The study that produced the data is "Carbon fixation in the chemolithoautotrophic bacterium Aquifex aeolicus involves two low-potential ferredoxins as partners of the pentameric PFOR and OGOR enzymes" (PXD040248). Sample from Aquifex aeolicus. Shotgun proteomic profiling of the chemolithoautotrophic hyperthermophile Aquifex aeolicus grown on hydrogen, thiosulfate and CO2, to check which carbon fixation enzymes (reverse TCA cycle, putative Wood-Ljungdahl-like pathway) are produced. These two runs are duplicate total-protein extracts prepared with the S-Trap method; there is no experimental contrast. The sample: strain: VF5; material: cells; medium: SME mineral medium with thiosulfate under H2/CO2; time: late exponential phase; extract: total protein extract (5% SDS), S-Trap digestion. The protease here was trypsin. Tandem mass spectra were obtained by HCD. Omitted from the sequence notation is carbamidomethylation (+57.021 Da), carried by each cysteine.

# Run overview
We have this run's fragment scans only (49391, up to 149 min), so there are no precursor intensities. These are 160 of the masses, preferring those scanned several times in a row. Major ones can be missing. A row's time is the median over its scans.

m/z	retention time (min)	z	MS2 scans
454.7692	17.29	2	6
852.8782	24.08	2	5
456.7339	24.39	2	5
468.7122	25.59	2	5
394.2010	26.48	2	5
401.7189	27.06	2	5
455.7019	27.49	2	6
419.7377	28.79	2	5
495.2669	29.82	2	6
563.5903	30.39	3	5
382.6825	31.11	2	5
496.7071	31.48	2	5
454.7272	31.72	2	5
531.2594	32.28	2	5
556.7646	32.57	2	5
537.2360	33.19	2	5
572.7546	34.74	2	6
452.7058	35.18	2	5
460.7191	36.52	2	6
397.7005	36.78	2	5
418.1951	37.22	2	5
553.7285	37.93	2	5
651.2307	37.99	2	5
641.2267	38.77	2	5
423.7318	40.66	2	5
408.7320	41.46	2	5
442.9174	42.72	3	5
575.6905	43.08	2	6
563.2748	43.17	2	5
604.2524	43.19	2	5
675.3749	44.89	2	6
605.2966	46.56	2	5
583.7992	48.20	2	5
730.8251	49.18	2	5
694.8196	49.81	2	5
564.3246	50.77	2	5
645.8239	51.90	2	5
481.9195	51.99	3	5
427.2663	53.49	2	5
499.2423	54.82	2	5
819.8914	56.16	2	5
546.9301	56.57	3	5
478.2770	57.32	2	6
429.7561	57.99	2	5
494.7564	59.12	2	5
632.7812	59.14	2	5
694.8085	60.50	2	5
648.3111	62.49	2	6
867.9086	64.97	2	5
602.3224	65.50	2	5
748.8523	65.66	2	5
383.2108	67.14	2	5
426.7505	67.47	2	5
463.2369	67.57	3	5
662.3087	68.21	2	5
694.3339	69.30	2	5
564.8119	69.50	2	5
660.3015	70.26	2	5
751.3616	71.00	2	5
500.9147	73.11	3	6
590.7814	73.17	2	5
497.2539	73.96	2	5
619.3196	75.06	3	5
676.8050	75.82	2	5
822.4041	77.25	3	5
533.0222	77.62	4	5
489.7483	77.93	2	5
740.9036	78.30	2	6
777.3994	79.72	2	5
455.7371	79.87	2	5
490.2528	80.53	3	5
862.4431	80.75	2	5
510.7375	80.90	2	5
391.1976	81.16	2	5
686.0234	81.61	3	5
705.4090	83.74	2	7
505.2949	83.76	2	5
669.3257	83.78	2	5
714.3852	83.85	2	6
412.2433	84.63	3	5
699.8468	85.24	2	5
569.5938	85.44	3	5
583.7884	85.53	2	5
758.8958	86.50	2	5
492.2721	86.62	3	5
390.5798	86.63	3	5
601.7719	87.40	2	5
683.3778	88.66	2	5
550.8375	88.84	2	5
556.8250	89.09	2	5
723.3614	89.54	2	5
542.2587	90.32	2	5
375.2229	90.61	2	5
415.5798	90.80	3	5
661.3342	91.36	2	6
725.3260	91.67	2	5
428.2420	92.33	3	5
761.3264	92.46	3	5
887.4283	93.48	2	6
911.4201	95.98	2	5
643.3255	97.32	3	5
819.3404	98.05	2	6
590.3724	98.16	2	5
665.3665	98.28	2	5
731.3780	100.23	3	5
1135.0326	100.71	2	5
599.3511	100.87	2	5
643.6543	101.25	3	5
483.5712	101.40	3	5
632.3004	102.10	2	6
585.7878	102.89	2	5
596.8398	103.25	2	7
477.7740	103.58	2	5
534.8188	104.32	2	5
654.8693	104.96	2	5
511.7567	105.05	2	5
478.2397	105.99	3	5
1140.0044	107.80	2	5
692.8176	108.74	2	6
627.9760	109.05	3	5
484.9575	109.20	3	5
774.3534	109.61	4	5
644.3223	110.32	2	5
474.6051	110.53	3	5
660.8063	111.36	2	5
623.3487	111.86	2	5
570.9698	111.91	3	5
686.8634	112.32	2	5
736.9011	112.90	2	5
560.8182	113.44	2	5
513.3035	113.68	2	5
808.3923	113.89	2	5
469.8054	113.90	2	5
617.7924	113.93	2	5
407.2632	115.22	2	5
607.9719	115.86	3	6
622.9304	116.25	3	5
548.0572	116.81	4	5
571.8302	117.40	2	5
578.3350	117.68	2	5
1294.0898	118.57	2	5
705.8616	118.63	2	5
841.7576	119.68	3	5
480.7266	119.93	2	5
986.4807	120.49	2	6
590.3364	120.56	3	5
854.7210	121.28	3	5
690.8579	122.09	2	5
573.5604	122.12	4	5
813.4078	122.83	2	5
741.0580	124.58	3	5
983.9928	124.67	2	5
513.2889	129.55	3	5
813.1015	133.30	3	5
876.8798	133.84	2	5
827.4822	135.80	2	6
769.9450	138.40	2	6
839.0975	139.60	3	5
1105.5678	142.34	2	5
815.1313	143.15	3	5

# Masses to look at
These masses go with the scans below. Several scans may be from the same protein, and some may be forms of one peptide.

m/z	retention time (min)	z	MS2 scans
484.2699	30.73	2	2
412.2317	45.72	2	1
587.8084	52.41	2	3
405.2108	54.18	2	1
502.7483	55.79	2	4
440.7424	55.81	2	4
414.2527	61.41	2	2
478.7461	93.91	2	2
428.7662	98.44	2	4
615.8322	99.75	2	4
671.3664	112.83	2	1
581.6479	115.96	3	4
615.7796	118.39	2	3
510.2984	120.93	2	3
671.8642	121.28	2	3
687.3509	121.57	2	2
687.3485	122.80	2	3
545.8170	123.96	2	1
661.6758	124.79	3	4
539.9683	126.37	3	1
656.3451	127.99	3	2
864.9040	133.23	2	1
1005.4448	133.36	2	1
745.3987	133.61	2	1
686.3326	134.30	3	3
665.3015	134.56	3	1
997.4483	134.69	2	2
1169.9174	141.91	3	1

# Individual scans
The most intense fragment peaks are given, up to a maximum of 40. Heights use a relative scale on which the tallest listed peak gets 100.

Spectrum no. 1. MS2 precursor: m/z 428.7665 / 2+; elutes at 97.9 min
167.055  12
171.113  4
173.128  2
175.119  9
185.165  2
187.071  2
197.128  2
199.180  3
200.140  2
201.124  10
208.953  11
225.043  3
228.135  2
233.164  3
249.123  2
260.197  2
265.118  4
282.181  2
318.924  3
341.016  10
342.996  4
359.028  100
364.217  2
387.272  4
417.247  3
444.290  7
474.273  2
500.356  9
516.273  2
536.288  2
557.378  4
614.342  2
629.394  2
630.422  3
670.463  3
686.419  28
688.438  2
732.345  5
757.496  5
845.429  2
First choice: GLGELLVR
P(correct): 99%
Assignments: 171.113 (b2), 175.119 (y1), 200.140 (a3), 228.135 (b3), 387.272 (y3), 500.356 (y4), 629.394 (y5), 686.419 (y6)

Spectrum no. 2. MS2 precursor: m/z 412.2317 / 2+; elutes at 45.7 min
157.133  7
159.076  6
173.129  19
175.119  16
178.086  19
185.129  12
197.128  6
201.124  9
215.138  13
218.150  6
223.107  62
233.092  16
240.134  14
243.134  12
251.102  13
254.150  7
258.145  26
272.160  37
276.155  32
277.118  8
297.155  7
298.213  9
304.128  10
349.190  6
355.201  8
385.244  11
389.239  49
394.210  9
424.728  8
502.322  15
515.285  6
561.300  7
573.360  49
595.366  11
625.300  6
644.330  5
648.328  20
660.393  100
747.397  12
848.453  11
First choice: YSAIIEK
P(correct): 99%
Assignments: 157.133 (internal AI-CO), 159.076 (internal SA), 185.129 (internal AI), 215.138 (internal IE-CO), 223.107 (a2), 233.092 (b2-H2O), 243.134 (internal IE), 251.102 (b2), 254.150 (internal SAI-H2O), 258.145 (y2-H2O), 272.160 (internal SAI), 276.155 (y2), 298.213 (internal AII), 304.128 (b3-H2O), 385.244 (internal SAII), 389.239 (y3), 502.322 (y4), 573.360 (y5), 660.393 (y6)

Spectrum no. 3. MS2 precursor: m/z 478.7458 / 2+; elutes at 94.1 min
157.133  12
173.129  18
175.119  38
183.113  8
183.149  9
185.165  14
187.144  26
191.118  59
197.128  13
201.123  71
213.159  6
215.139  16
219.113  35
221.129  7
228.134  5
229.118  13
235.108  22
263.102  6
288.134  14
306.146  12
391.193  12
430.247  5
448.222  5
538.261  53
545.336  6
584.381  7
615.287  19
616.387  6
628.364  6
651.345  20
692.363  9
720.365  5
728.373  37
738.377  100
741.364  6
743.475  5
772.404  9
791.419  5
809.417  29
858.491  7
First choice: FASLFTDR
P(correct): 99%
Assignments: 173.129 (internal SL-CO), 175.119 (y1), 183.113 (internal SL-H2O), 191.118 (a2), 201.123 (internal SL), 219.113 (b2), 288.134 (b3-H2O), 306.146 (b3), 391.193 (y3), 538.261 (y4), 651.345 (y5), 720.365 (y6-H2O), 738.377 (y6), 809.417 (y7)

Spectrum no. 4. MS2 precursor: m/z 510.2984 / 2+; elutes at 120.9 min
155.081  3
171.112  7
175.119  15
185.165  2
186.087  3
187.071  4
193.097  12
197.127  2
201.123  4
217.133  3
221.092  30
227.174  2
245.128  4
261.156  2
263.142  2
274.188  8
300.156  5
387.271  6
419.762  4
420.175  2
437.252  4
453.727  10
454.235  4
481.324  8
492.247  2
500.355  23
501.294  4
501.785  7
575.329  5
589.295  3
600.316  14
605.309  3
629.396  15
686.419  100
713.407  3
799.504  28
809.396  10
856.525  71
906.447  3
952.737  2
Relative to scan 1, this peptide measures about 163.06 Da heavier. Recurring here: scan 1's y1, y3, y4, y5 and y6.
First choice: YGLGELLVR
P(correct): 99%
Assignments: 171.112 (internal GL), 175.119 (y1), 187.071 (internal GE), 193.097 (a2), 221.092 (b2), 227.174 (internal LL), 274.188 (y2), 300.156 (internal LGE), 387.271 (y3), 419.762 (y8-H2O^2), 500.355 (y4), 501.294 (precursor-H2O^2), 501.785 (precursor-NH3^2), 629.396 (y5), 686.419 (y6), 799.504 (y7), 856.525 (y8)

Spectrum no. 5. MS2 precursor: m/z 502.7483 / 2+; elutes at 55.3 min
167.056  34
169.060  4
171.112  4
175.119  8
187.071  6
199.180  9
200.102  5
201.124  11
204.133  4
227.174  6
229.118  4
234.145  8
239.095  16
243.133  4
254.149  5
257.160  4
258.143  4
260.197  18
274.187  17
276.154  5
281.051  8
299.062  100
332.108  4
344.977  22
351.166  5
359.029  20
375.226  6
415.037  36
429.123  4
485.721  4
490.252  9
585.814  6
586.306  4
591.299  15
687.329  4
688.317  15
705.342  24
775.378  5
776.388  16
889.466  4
First choice: EGLNTDDLK
P(correct): 99%
Assignments: 169.060 (b2-H2O), 187.071 (b2), 260.197 (y2), 332.108 (internal TDD), 375.226 (y3), 490.252 (y4), 591.299 (y5), 687.329 (y6-H2O), 688.317 (y6-NH3), 705.342 (y6)

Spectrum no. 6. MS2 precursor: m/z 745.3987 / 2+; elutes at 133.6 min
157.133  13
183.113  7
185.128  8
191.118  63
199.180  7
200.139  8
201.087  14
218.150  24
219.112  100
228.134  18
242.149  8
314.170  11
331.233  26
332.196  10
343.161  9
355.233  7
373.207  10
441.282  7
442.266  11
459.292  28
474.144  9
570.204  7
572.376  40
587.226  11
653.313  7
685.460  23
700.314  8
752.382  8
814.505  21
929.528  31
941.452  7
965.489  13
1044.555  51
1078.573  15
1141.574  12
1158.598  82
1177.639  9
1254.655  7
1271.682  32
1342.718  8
First choice: FALNDDEILQLAK
P(correct): 99%
Assignments: 157.133 (internal AL-CO), 185.128 (internal AL), 191.118 (a2), 200.139 (y2-H2O), 218.150 (y2), 219.112 (b2), 228.134 (internal LN), 242.149 (internal LQ), 331.233 (y3), 332.196 (b3), 343.161 (internal LND), 355.233 (internal ILQ), 441.282 (y4-H2O), 442.266 (y4-NH3), 459.292 (y4), 474.144 (internal NDDE), 572.376 (y5), 685.460 (y6), 814.505 (y7), 929.528 (y8), 1044.555 (y9), 1158.598 (y10), 1271.682 (y11), 1342.718 (y12)
Likely interfering peptide: EAIVINVVYDIDK (2+), giving 201.087 (b2), 314.170 (b3), 653.313 (y5), 752.382 (y6), 965.489 (y8), 1078.573 (y9), 1177.639 (y10)

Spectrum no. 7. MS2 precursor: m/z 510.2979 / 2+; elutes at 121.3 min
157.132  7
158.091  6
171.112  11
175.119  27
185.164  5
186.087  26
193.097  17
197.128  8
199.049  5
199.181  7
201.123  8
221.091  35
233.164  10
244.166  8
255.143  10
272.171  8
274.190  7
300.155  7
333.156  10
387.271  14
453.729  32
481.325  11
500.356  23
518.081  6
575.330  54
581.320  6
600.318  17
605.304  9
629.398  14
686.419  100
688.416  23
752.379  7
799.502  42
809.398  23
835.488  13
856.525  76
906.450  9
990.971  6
Same precursor as scan 4 and at about the same time. The peaks in common include scan 4's y1, y2, y3, y4, y5, y6, y7 and y8.
First choice: YGLGELLVR
P(correct): 99%
Assignments: 158.091 (y1-NH3), 171.112 (internal GL), 175.119 (y1), 193.097 (a2), 221.091 (b2), 274.190 (y2), 300.155 (internal LGE), 387.271 (y3), 500.356 (y4), 629.398 (y5), 686.419 (y6), 799.502 (y7), 856.525 (y8)

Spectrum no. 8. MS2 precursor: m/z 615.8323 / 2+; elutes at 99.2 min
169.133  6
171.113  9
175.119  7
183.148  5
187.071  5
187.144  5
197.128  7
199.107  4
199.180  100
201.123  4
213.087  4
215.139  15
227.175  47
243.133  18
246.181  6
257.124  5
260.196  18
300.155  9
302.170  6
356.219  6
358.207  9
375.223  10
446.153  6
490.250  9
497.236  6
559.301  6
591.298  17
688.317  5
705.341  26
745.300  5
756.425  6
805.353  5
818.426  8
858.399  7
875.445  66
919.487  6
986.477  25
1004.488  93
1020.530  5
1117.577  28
Relative to scan 5, the neutral mass is about 226.17 Da heavier. The peaks in common include that scan's y2, y3, y4, y5 and y6.
First choice: ILEGLNTDDLK
P(correct): 99%
Assignments: 171.113 (internal GL), 187.071 (internal EG), 199.180 (a2), 215.139 (internal LE-CO), 227.175 (b2), 243.133 (internal LE), 260.196 (y2), 300.155 (internal LEG), 356.219 (b3), 375.223 (y3), 446.153 (internal NTDD), 490.250 (y4), 591.298 (y5), 688.317 (y6-NH3), 705.341 (y6), 818.426 (y7), 875.445 (y8), 986.477 (y9-H2O), 1004.488 (y9), 1117.577 (y10)

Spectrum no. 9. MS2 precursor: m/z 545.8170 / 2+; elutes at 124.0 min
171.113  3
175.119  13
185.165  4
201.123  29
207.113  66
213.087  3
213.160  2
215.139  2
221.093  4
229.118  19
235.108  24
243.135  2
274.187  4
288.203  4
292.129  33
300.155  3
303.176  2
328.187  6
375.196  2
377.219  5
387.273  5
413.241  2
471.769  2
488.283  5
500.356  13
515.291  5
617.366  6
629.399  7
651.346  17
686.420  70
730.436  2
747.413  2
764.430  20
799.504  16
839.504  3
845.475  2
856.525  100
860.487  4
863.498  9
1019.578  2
Compared with scan 4, the neutral mass is about 71.04 Da heavier. Shared peaks include that scan's y1, y2, y3, y4, y5, y6, y7 and y8. Moved by the same mass: that scan's b2 to 292.129 (b3 here).
First choice: AYGLGELLVR
P(correct): 99%
Assignments: 171.113 (internal GL), 175.119 (y1), 185.165 (internal LV-CO), 207.113 (a2), 213.160 (internal LV), 215.139 (internal EL-CO), 221.093 (internal YG), 235.108 (b2), 243.135 (internal EL), 274.187 (y2), 292.129 (b3), 300.155 (internal LGE), 387.273 (y3), 413.241 (internal LGEL), 500.356 (y4), 629.399 (y5), 686.420 (y6), 799.504 (y7), 839.504 (y8-NH3), 856.525 (y8)

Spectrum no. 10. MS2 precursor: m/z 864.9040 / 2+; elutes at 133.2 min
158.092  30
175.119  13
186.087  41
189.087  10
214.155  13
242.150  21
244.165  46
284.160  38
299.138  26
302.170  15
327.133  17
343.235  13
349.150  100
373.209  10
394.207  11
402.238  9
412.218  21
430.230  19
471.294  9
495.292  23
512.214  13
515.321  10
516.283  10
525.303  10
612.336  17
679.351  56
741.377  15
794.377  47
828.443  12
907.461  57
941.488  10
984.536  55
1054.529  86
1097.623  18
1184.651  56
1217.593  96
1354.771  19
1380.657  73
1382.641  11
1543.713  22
First choice: NAYYYFLDYNNLR
P(correct): 99%
Assignments: 158.092 (a2), 175.119 (y1), 186.087 (b2), 299.138 (internal YY-CO), 327.133 (internal YY), 349.150 (b3), 512.214 (b4), 516.283 (y4), 679.351 (y5), 794.377 (y6), 907.461 (y7), 1054.529 (y8), 1217.593 (y9), 1380.657 (y10), 1543.713 (y11)

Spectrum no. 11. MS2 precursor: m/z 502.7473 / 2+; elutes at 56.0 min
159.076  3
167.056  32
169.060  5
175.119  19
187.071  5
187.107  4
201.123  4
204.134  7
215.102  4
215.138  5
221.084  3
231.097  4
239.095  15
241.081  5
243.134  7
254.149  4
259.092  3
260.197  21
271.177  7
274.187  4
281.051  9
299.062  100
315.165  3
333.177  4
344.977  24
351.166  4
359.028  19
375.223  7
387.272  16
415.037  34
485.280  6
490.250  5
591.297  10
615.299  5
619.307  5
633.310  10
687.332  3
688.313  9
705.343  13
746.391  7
Same precursor as scan 5. Recurring here: scan 5's b2, y2, y3, y4, y5 and y6.
First choice: EGLNTDDLK
P(correct): 99%
Assignments: 159.076 (a2), 169.060 (b2-H2O), 187.071 (b2), 260.197 (y2), 375.223 (y3), 490.250 (y4), 591.297 (y5), 687.332 (y6-H2O), 688.313 (y6-NH3), 705.343 (y6)

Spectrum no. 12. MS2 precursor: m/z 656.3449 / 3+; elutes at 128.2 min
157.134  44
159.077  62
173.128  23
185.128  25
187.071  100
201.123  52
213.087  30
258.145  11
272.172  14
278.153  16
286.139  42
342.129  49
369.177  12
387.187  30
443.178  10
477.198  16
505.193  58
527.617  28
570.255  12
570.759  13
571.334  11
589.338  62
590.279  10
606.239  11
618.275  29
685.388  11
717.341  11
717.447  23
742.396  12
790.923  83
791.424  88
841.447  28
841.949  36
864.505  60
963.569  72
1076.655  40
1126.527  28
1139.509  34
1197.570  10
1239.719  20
First choice: GEVTPDEYIVFKPTLMK
P(correct): 99%
Assignments: 159.077 (a2), 173.128 (internal VT-CO), 187.071 (b2), 201.123 (internal VT), 213.087 (internal PD), 258.145 (a3), 278.153 (y2), 286.139 (b3), 342.129 (internal PDE), 369.177 (b4-H2O), 387.187 (b4), 443.178 (internal TPDE), 505.193 (internal PDEY), 589.338 (y5), 618.275 (internal PDEYI), 717.341 (internal PDEYIV), 742.396 (y12^2), 790.923 (y13^2), 791.424 (y13^2 isotope), 841.447 (y14^2), 841.949 (y14^2 isotope), 864.505 (y7), 963.569 (y8), 1076.655 (y9), 1239.719 (y10)

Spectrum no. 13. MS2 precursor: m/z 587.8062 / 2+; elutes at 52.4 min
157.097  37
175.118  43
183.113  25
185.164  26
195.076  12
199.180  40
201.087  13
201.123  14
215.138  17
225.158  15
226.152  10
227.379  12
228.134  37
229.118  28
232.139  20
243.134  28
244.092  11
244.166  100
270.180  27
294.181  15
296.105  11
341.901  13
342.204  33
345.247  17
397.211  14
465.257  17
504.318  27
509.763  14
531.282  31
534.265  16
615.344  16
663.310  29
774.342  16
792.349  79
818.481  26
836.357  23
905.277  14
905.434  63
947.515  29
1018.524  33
First choice: GVLIEEHYSK
P(correct): 99%
Assignments: 157.097 (b2), 270.180 (b3), 397.211 (y3), 509.763 (y8^2), 534.265 (y4), 663.310 (y5), 774.342 (y6-H2O), 792.349 (y6), 905.434 (y7), 1018.524 (y8)

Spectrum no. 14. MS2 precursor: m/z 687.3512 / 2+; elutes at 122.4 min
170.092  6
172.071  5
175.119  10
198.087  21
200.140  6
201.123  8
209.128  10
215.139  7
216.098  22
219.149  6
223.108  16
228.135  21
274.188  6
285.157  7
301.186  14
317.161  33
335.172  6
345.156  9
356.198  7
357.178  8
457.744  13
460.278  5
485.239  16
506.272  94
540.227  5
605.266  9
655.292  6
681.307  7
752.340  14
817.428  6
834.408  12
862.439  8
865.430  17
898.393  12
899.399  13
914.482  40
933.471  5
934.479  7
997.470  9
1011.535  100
First choice: GGTFPPDLEEAIK
P(correct): 90%
Assignments: 198.087 (b3-H2O), 216.098 (b3), 345.156 (b4-H2O), 457.744 (y8^2), 460.278 (y4), 506.272 (y9^2), 655.292 (internal PDLEEA), 681.307 (internal PPDLEE), 817.428 (y7), 914.482 (y8), 1011.535 (y9)

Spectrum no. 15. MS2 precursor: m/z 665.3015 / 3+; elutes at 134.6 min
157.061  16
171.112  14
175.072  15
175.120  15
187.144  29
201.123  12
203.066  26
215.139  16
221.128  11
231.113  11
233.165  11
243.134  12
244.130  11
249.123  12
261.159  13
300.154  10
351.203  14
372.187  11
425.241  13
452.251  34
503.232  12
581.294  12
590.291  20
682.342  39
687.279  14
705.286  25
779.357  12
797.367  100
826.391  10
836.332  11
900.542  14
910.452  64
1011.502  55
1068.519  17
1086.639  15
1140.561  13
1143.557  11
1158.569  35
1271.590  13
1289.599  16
First choice: SDMGASGVMFTLDTETGFK
P(correct): 99%
Assignments: 175.072 (a2), 187.144 (internal TL-CO), 203.066 (b2), 215.139 (internal TL), 221.128 (internal FT-CO), 231.113 (internal FT-H2O), 244.130 (internal SGV), 249.123 (internal FT), 351.203 (y3), 452.251 (y4), 581.294 (y5), 682.342 (y6), 687.279 (b8-H2O), 705.286 (b8), 779.357 (y7-H2O), 797.367 (y7), 836.332 (b9), 910.452 (y8), 1011.502 (y9), 1140.561 (y10-H2O), 1158.569 (y10), 1271.590 (y11-H2O), 1289.599 (y11)

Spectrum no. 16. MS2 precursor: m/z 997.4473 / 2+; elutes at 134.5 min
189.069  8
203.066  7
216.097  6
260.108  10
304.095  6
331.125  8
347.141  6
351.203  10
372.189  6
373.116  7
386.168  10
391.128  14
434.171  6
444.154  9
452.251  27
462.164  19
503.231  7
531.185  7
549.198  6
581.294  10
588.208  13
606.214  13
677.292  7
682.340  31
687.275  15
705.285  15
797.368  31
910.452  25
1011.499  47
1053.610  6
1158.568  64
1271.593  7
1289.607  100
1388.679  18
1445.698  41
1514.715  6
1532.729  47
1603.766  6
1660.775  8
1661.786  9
The same neutral mass as scan 15, in a different charge state and at about the same time. The peaks in common include scan 15's y4, y5, y6, y7, y8, y9, y10 and y11.
First choice: SDMGASGVMFTLDTETGFK
P(correct): 99%
Assignments: 189.069 (internal MG), 203.066 (b2), 216.097 (internal GAS), 260.108 (internal MGA), 304.095 (internal DMG), 347.141 (internal MGAS), 351.203 (y3), 373.116 (b4-H2O), 391.128 (b4), 434.171 (a5), 444.154 (b5-H2O), 452.251 (y4), 462.164 (b5), 531.185 (b6-H2O), 549.198 (b6), 581.294 (y5), 588.208 (b7-H2O), 606.214 (b7), 677.292 (a8), 682.340 (y6), 687.275 (b8-H2O), 705.285 (b8), 797.368 (y7), 910.452 (y8), 1011.499 (y9), 1158.568 (y10), 1271.593 (y11-H2O), 1289.607 (y11), 1388.679 (y12), 1445.698 (y13), 1514.715 (y14-H2O), 1532.729 (y14), 1603.766 (y15), 1660.775 (y16), 1661.786 (y16 isotope)

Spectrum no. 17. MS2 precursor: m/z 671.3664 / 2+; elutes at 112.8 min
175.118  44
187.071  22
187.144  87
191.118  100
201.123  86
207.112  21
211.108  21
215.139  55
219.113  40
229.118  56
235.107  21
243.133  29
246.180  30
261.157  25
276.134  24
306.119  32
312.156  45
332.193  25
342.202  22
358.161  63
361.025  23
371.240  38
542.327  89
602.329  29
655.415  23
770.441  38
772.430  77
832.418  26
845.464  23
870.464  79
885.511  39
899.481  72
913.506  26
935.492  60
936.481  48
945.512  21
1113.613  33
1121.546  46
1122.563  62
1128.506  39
First choice: EVTIEDIPIAGGK
P(correct): 99%
Assignments: 201.123 (a2), 211.108 (b2-H2O), 229.118 (b2), 261.157 (y3), 312.156 (b3-H2O), 332.193 (y4), 358.161 (internal IED), 542.327 (y6), 655.415 (y7), 770.441 (y8), 899.481 (y9), 1113.613 (y11)

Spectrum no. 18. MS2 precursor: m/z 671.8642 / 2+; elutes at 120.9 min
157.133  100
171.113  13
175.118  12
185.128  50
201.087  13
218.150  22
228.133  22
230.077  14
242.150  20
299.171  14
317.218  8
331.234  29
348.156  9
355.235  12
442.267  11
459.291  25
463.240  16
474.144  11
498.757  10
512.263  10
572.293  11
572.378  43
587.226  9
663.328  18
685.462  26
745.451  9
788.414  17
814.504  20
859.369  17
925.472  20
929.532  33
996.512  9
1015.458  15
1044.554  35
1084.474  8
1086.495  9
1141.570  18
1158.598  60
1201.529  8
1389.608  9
Against scan 6, this peptide measures about 147.07 Da lighter. The peaks in common include scan 6's y3, y4, y5, y6, y7, y8, y9 and y10. Shifted by that mass: scan 6's b3 to 185.128 (b2 here).
First choice: ALNDDEILQLAK
P(correct): 99%
Assignments: 157.133 (a2), 185.128 (b2), 218.150 (y2), 228.133 (internal LN), 230.077 (internal ND), 242.150 (internal LQ), 299.171 (b3), 331.234 (y3), 355.235 (internal ILQ), 442.267 (y4-NH3), 459.291 (y4), 474.144 (internal NDDE), 572.378 (y5), 685.462 (y6), 814.504 (y7), 929.532 (y8), 1044.554 (y9), 1141.570 (y10-NH3), 1158.598 (y10)

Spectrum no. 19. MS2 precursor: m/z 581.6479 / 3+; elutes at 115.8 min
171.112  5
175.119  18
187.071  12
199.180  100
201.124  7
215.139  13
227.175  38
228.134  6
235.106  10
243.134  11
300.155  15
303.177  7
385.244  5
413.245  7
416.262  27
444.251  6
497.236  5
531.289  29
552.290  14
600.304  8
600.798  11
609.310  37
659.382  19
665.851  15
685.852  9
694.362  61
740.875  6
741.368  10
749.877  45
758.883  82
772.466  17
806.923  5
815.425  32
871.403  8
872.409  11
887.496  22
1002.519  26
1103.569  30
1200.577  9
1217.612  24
Compared with scan 8, this peptide measures about 512.27 Da heavier. Shared peaks include that scan's b2. Shifted by that mass: scan 8's y2 to 772.466 (y6 here), y3 to 887.496 (y7 here), y4 to 1002.519 (y8 here), y5 to 1103.569 (y9 here), y6 to 1217.612 (y10 here).
First choice: ILEGLNTDDLKDLQR
P(correct): 99%
Assignments: 171.112 (internal GL), 175.119 (y1), 187.071 (internal EG), 199.180 (a2), 215.139 (internal LE-CO), 227.175 (b2), 228.134 (internal LN), 243.134 (internal LE), 300.155 (internal LEG), 303.177 (y2), 416.262 (y3), 444.251 (y7^2), 531.289 (y4), 552.290 (y9^2), 600.304 (y10-H2O^2), 600.798 (y10-NH3^2), 609.310 (y10^2), 659.382 (y5), 665.851 (y11^2), 685.852 (y12-NH3^2), 694.362 (y12^2), 749.877 (y13-H2O^2), 758.883 (y13^2), 772.466 (y6), 815.425 (y14^2), 887.496 (y7), 1002.519 (y8), 1103.569 (y9), 1200.577 (y10-NH3), 1217.612 (y10)

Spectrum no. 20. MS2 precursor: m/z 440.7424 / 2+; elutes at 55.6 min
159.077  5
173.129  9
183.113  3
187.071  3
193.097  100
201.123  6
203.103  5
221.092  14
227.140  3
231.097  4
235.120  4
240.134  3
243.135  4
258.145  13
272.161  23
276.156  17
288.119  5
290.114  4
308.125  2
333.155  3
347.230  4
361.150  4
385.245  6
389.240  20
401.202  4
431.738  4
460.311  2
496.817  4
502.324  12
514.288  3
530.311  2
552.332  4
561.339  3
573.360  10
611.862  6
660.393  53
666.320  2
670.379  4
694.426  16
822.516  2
Compared with scan 2, the neutral mass is about 57.02 Da heavier. Shared peaks include scan 2's y2, y3, y4, y5 and y6. Shifted by that mass: that scan's b2 to 308.125 (b3 here).
First choice: GYSAIIEK
P(correct): 99%
Assignments: 159.077 (internal SA), 193.097 (a2), 221.092 (b2), 243.135 (internal IE), 258.145 (y2-H2O), 272.161 (internal SAI), 276.156 (y2), 290.114 (b3-H2O), 308.125 (b3), 361.150 (b4-H2O), 385.245 (internal SAII), 389.240 (y3), 431.738 (precursor-H2O^2), 502.324 (y4), 573.360 (y5), 660.393 (y6)
Likely interfering peptide: VTEGLKPHISIK (3+), giving 201.123 (b2), 347.230 (y3), 460.311 (y4), 694.426 (y6), 822.516 (y7)

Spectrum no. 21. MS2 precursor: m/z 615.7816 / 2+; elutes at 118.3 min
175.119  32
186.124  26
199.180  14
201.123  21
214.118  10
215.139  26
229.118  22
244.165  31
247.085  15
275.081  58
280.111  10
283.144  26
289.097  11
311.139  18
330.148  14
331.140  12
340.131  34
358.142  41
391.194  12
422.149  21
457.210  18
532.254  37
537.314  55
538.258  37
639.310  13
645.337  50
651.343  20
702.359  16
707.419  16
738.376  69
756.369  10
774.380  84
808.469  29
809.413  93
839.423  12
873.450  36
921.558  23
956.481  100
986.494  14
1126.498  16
Relative to scan 3, this peptide measures about 274.07 Da heavier. The peaks in common include scan 3's y1, y3, y4, y5, y6 and y7.
First choice: NCFASLFTDR
P(correct): 99%
Assignments: 175.119 (y1), 247.085 (a2), 275.081 (b2), 391.194 (y3), 422.149 (b3), 538.258 (y4), 651.343 (y5), 738.376 (y6), 809.413 (y7), 956.481 (y8)

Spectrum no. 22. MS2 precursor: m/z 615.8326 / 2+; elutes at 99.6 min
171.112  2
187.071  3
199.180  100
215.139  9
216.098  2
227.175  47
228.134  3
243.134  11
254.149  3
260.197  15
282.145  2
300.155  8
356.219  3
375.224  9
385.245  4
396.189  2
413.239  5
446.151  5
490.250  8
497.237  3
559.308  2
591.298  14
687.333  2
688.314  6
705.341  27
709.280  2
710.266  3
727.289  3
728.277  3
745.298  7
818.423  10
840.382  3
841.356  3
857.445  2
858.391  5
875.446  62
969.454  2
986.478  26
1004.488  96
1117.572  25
Same precursor as scan 8 and at about the same time. Shared peaks include that scan's y3, y4, y5, y6, y7, y8, y9 and y10.
First choice: ILEGLNTDDLK
P(correct): 99%
Assignments: 171.112 (internal GL), 187.071 (internal EG), 199.180 (a2), 215.139 (internal LE-CO), 216.098 (internal NT), 227.175 (b2), 228.134 (internal LN), 243.134 (internal LE), 260.197 (y2), 282.145 (internal LEG-H2O), 300.155 (internal LEG), 356.219 (b3), 375.224 (y3), 385.245 (a4), 413.239 (b4), 446.151 (internal NTDD), 490.250 (y4), 591.298 (y5), 687.333 (y6-H2O), 688.314 (y6-NH3), 705.341 (y6), 818.423 (y7), 875.446 (y8), 986.478 (y9-H2O), 1004.488 (y9), 1117.572 (y10)

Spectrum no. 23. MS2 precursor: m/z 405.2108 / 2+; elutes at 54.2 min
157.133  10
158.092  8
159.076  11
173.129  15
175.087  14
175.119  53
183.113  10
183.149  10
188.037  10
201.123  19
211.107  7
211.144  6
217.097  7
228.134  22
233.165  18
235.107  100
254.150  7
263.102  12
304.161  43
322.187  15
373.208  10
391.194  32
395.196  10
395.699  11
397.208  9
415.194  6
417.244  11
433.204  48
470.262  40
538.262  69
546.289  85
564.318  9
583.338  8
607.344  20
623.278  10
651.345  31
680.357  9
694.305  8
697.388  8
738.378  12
Compared with scan 3, the neutral mass is about 147.07 Da lighter. Shared peaks include that scan's y1, y3, y4, y5 and y6. Moved by the same mass: scan 3's b3 to 159.076 (b2 here).
First choice: ASLFTDR
P(correct): 99%
Assignments: 158.092 (y1-NH3), 159.076 (b2), 175.119 (y1), 254.150 (b3-H2O), 391.194 (y3), 538.262 (y4), 651.345 (y5), 738.378 (y6)

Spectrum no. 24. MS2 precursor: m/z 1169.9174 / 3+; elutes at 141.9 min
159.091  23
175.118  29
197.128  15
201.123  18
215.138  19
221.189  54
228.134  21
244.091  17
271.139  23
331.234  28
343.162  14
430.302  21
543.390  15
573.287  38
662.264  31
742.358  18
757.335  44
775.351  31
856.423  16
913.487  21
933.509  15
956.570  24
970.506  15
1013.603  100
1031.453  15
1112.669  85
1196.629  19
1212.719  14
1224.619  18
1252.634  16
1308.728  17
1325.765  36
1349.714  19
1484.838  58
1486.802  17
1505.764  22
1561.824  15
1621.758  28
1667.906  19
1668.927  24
First choice: SSATAEDLPDASFAGQQETYLNVVGAENVLVAIK
P(correct): 90%
Assignments: 228.134 (internal LN), 244.091 (internal EN), 331.234 (y3), 343.162 (internal ENV), 430.302 (y4), 543.390 (y5), 662.264 (b7), 757.335 (b8-H2O), 775.351 (b8), 956.570 (y9), 1013.603 (y10), 1112.669 (y11), 1252.634 (y24-NH3^2), 1308.728 (y13-NH3), 1325.765 (y13)

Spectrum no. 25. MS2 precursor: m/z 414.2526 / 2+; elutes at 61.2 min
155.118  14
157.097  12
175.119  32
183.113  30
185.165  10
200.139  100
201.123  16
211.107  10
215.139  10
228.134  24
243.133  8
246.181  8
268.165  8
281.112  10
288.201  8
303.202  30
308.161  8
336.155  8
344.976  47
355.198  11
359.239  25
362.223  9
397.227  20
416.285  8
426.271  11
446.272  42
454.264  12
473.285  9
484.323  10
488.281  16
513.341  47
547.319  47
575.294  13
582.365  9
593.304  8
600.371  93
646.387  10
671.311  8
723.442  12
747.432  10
First choice: NLSPLGVK
P(correct): 99%
Assignments: 200.139 (a2), 211.107 (b2-NH3), 228.134 (b2), 246.181 (y2), 268.165 (internal PLG), 303.202 (y3), 355.198 (internal SPLG), 416.285 (y4), 513.341 (y5), 582.365 (y6-H2O), 600.371 (y6)

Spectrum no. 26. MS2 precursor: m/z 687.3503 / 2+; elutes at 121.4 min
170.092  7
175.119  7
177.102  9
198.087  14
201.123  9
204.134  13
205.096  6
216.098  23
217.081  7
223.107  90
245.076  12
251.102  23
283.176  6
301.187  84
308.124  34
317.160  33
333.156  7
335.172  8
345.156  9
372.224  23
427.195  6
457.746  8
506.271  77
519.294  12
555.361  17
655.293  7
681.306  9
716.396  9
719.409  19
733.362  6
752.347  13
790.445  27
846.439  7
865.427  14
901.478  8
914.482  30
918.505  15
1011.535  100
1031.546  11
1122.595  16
Same precursor as scan 14. Shared peaks include that scan's b3, y8, y8^2, y9 and y9^2.
First choice: GGTFPPDLEEAIK
P(correct): 90%
Assignments: 198.087 (b3-H2O), 216.098 (b3), 345.156 (b4-H2O), 457.746 (y8^2), 506.271 (y9^2), 655.293 (internal PDLEEA), 681.306 (internal PPDLEE), 914.482 (y8), 1011.535 (y9)

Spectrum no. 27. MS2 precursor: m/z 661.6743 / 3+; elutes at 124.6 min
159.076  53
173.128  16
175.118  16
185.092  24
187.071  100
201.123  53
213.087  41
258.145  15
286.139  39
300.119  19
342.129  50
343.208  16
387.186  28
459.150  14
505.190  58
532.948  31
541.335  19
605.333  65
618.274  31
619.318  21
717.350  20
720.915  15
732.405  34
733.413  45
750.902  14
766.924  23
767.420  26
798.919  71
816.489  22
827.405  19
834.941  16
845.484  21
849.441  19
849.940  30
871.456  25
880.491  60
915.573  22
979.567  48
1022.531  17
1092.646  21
Against scan 12, the neutral mass is about 15.99 Da heavier. Shared peaks include scan 12's b2, b3 and b4. Shifted by that mass, divided by the ion's charge: that scan's y5 to 605.333, y7 to 880.491, y8 to 979.567, y9 to 1092.646, y13^2 to 798.919.
First choice: GEVTPDEYIVFKPTLM(ox)K
P(correct): 99%
Assignments: 159.076 (a2), 173.128 (internal VT-CO), 185.092 (internal PD-CO), 187.071 (b2), 201.123 (internal VT), 213.087 (internal PD), 258.145 (a3), 286.139 (b3), 342.129 (internal PDE), 387.186 (b4), 505.190 (internal PDEY), 541.335 (y5-CH4SO), 605.333 (y5), 618.274 (internal PDEYI), 766.924 (y13-CH4SO^2), 767.420 (y13-CH4SO^2 isotope), 798.919 (y13^2), 849.441 (y14^2), 849.940 (y14^2 isotope), 880.491 (y7), 979.567 (y8), 1092.646 (y9)

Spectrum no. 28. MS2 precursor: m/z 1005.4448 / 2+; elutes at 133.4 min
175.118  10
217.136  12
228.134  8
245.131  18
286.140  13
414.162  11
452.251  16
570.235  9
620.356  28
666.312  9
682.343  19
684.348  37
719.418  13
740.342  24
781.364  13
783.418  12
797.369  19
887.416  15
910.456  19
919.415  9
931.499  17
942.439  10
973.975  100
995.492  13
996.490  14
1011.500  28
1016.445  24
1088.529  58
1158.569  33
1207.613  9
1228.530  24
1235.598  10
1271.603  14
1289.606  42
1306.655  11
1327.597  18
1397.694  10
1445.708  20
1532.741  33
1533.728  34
Against scan 15, the neutral mass is about 15.99 Da heavier. Recurring here: that scan's y4, y6, y7, y8, y9, y10 and y11.
First choice: SDM(ox)GASGVMFTLDTETGFK
P(correct): 99%
Assignments: 414.162 (b5-CH4SO), 452.251 (y4), 682.343 (y6), 797.369 (y7), 910.456 (y8), 1011.500 (y9), 1158.569 (y10), 1271.603 (y11-H2O), 1289.606 (y11), 1445.708 (y13), 1532.741 (y14)

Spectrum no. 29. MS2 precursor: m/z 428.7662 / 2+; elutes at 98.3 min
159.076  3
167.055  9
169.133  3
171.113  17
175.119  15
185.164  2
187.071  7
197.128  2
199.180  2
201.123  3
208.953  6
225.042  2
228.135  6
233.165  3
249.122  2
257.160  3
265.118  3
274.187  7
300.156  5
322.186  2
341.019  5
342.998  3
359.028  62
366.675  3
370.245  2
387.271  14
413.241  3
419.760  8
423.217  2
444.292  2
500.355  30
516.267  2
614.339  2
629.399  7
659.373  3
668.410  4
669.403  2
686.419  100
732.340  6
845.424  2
The same precursor as scan 1 and at about the same time. The peaks in common include that scan's b2, b3, y1, y3, y4, y5 and y6.
First choice: GLGELLVR
P(correct): 99%
Assignments: 159.076 (internal GE-CO), 171.113 (b2), 175.119 (y1), 187.071 (internal GE), 228.135 (b3), 257.160 (y2-NH3), 274.187 (y2), 300.156 (internal LGE), 370.245 (y3-NH3), 387.271 (y3), 413.241 (internal LGEL), 419.760 (precursor-H2O^2), 500.355 (y4), 629.399 (y5), 668.410 (y6-H2O), 686.419 (y6)

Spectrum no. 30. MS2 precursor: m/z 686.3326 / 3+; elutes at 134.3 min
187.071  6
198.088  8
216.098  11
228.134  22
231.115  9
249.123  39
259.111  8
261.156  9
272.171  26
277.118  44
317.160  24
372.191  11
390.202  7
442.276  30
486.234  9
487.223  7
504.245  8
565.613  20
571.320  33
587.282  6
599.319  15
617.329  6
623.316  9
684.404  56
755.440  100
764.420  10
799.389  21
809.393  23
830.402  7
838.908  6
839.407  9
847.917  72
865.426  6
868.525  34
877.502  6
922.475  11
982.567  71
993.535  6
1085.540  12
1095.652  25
Against scan 14, this peptide measures about 683.29 Da heavier. Shared peaks include that scan's b3. Shifted by that mass, divided by the ion's charge: that scan's y8^2 to 799.389 (y13^2 here), y9^2 to 847.917 (y14^2 here).
First choice: GGTFPPDLEEAIKDYYNK
P(correct): 90%
Assignments: 198.088 (b3-H2O), 216.098 (b3), 261.156 (y2), 587.282 (y4), 799.389 (y13^2), 830.402 (y6), 838.908 (y14-H2O^2), 839.407 (y14-NH3^2), 847.917 (y14^2)
Likely interfering peptide: EFINLALEGLPR (2+), giving 272.171 (y2), 277.118 (b2), 390.202 (b3), 442.276 (y4), 504.245 (b4), 571.320 (y5), 617.329 (b5), 684.404 (y6), 755.440 (y7), 868.525 (y8), 982.567 (y9), 1095.652 (y10)

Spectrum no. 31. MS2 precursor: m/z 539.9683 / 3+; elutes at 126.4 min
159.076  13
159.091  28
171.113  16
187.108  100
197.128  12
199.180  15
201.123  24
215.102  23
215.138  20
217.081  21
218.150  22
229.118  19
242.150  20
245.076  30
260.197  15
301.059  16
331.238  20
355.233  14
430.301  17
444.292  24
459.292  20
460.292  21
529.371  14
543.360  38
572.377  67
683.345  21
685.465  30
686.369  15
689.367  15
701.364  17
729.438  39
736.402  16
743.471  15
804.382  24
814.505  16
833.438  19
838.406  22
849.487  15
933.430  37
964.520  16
Against scan 6, the neutral mass is about 128.10 Da heavier. The peaks in common include scan 6's y2, y3, y4, y5, y6 and y7. Moved by the same mass: that scan's b3 to 460.292 (b4 here).
First choice: KFALNDDEILQLAK
P(correct): 99%
Assignments: 201.123 (y2-NH3), 218.150 (y2), 331.238 (y3), 355.233 (internal ILQ), 459.292 (y4), 460.292 (b4), 572.377 (y5), 685.465 (y6), 689.367 (b6), 736.402 (b13^2), 804.382 (b7), 814.505 (y7), 933.430 (b8)

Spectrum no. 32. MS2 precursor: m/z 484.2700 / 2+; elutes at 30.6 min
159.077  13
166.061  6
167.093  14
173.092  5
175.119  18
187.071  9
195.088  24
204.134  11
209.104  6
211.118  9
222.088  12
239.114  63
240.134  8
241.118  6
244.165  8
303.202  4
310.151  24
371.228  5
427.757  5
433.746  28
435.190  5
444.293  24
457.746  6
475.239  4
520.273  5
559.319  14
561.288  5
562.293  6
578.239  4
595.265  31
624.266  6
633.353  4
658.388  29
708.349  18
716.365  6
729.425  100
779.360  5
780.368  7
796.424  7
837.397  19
First choice: THAVDVAVR
P(correct): 99%
Assignments: 175.119 (y1), 209.104 (internal HA), 211.118 (a2), 239.114 (b2), 310.151 (b3), 433.746 (y8^2), 444.293 (y4), 559.319 (y5), 658.388 (y6), 729.425 (y7)

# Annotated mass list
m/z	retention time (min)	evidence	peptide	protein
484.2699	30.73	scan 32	THAVDVAVR	ppsA
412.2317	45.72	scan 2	YSAIIEK	ppsA
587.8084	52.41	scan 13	GVLIEEHYSK	ppsA
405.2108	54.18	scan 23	ASLFTDR	ppsA
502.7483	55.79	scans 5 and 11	EGLNTDDLK	ppsA
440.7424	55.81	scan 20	GYSAIIEK	ppsA
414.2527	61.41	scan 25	NLSPLGVK	ppsA
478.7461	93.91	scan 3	FASLFTDR	ppsA
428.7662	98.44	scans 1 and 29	GLGELLVR	ppsA
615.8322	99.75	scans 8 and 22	ILEGLNTDDLK	ppsA
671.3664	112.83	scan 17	EVTIEDIPIAGGK	ppsA
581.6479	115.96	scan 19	ILEGLNTDDLKDLQR	ppsA
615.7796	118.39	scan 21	NCFASLFTDR	ppsA
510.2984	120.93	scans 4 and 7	YGLGELLVR	ppsA
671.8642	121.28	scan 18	ALNDDEILQLAK	ppsA
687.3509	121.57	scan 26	GGTFPPDLEEAIK	ppsA
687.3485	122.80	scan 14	GGTFPPDLEEAIK	ppsA
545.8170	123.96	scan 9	AYGLGELLVR	ppsA
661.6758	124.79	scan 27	GEVTPDEYIVFKPTLM(ox)K	ppsA
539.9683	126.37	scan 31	KFALNDDEILQLAK	ppsA
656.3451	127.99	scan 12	GEVTPDEYIVFKPTLMK	ppsA
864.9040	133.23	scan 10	NAYYYFLDYNNLR	ppsA
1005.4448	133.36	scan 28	SDM(ox)GASGVMFTLDTETGFK	ppsA
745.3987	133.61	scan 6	FALNDDEILQLAK	ppsA
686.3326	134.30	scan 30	GGTFPPDLEEAIKDYYNK	ppsA
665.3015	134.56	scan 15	SDMGASGVMFTLDTETGFK	ppsA
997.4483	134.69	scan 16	SDMGASGVMFTLDTETGFK	ppsA
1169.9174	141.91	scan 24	SSATAEDLPDASFAGQQETYLNVVGAENVLVAIK	ppsA

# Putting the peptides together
- Scans 1, 2, 3, 4, 5, 6, 7, 8, 9, 10, 11, 12, 13, 14, 15, 16, 17, 18, 19, 20, 21, 22, 23, 24, 25, 26, 27, 28, 29, 30, 31 and 32: 24 peptides of Phosphoenolpyruvate synthase (ppsA, O67899). These scans cover residues 15-27, 37-44, 54-66, 72-86, 97-114, 121-173, 200-218, 226-260, 290-303 and 305-314 of its 856 residues.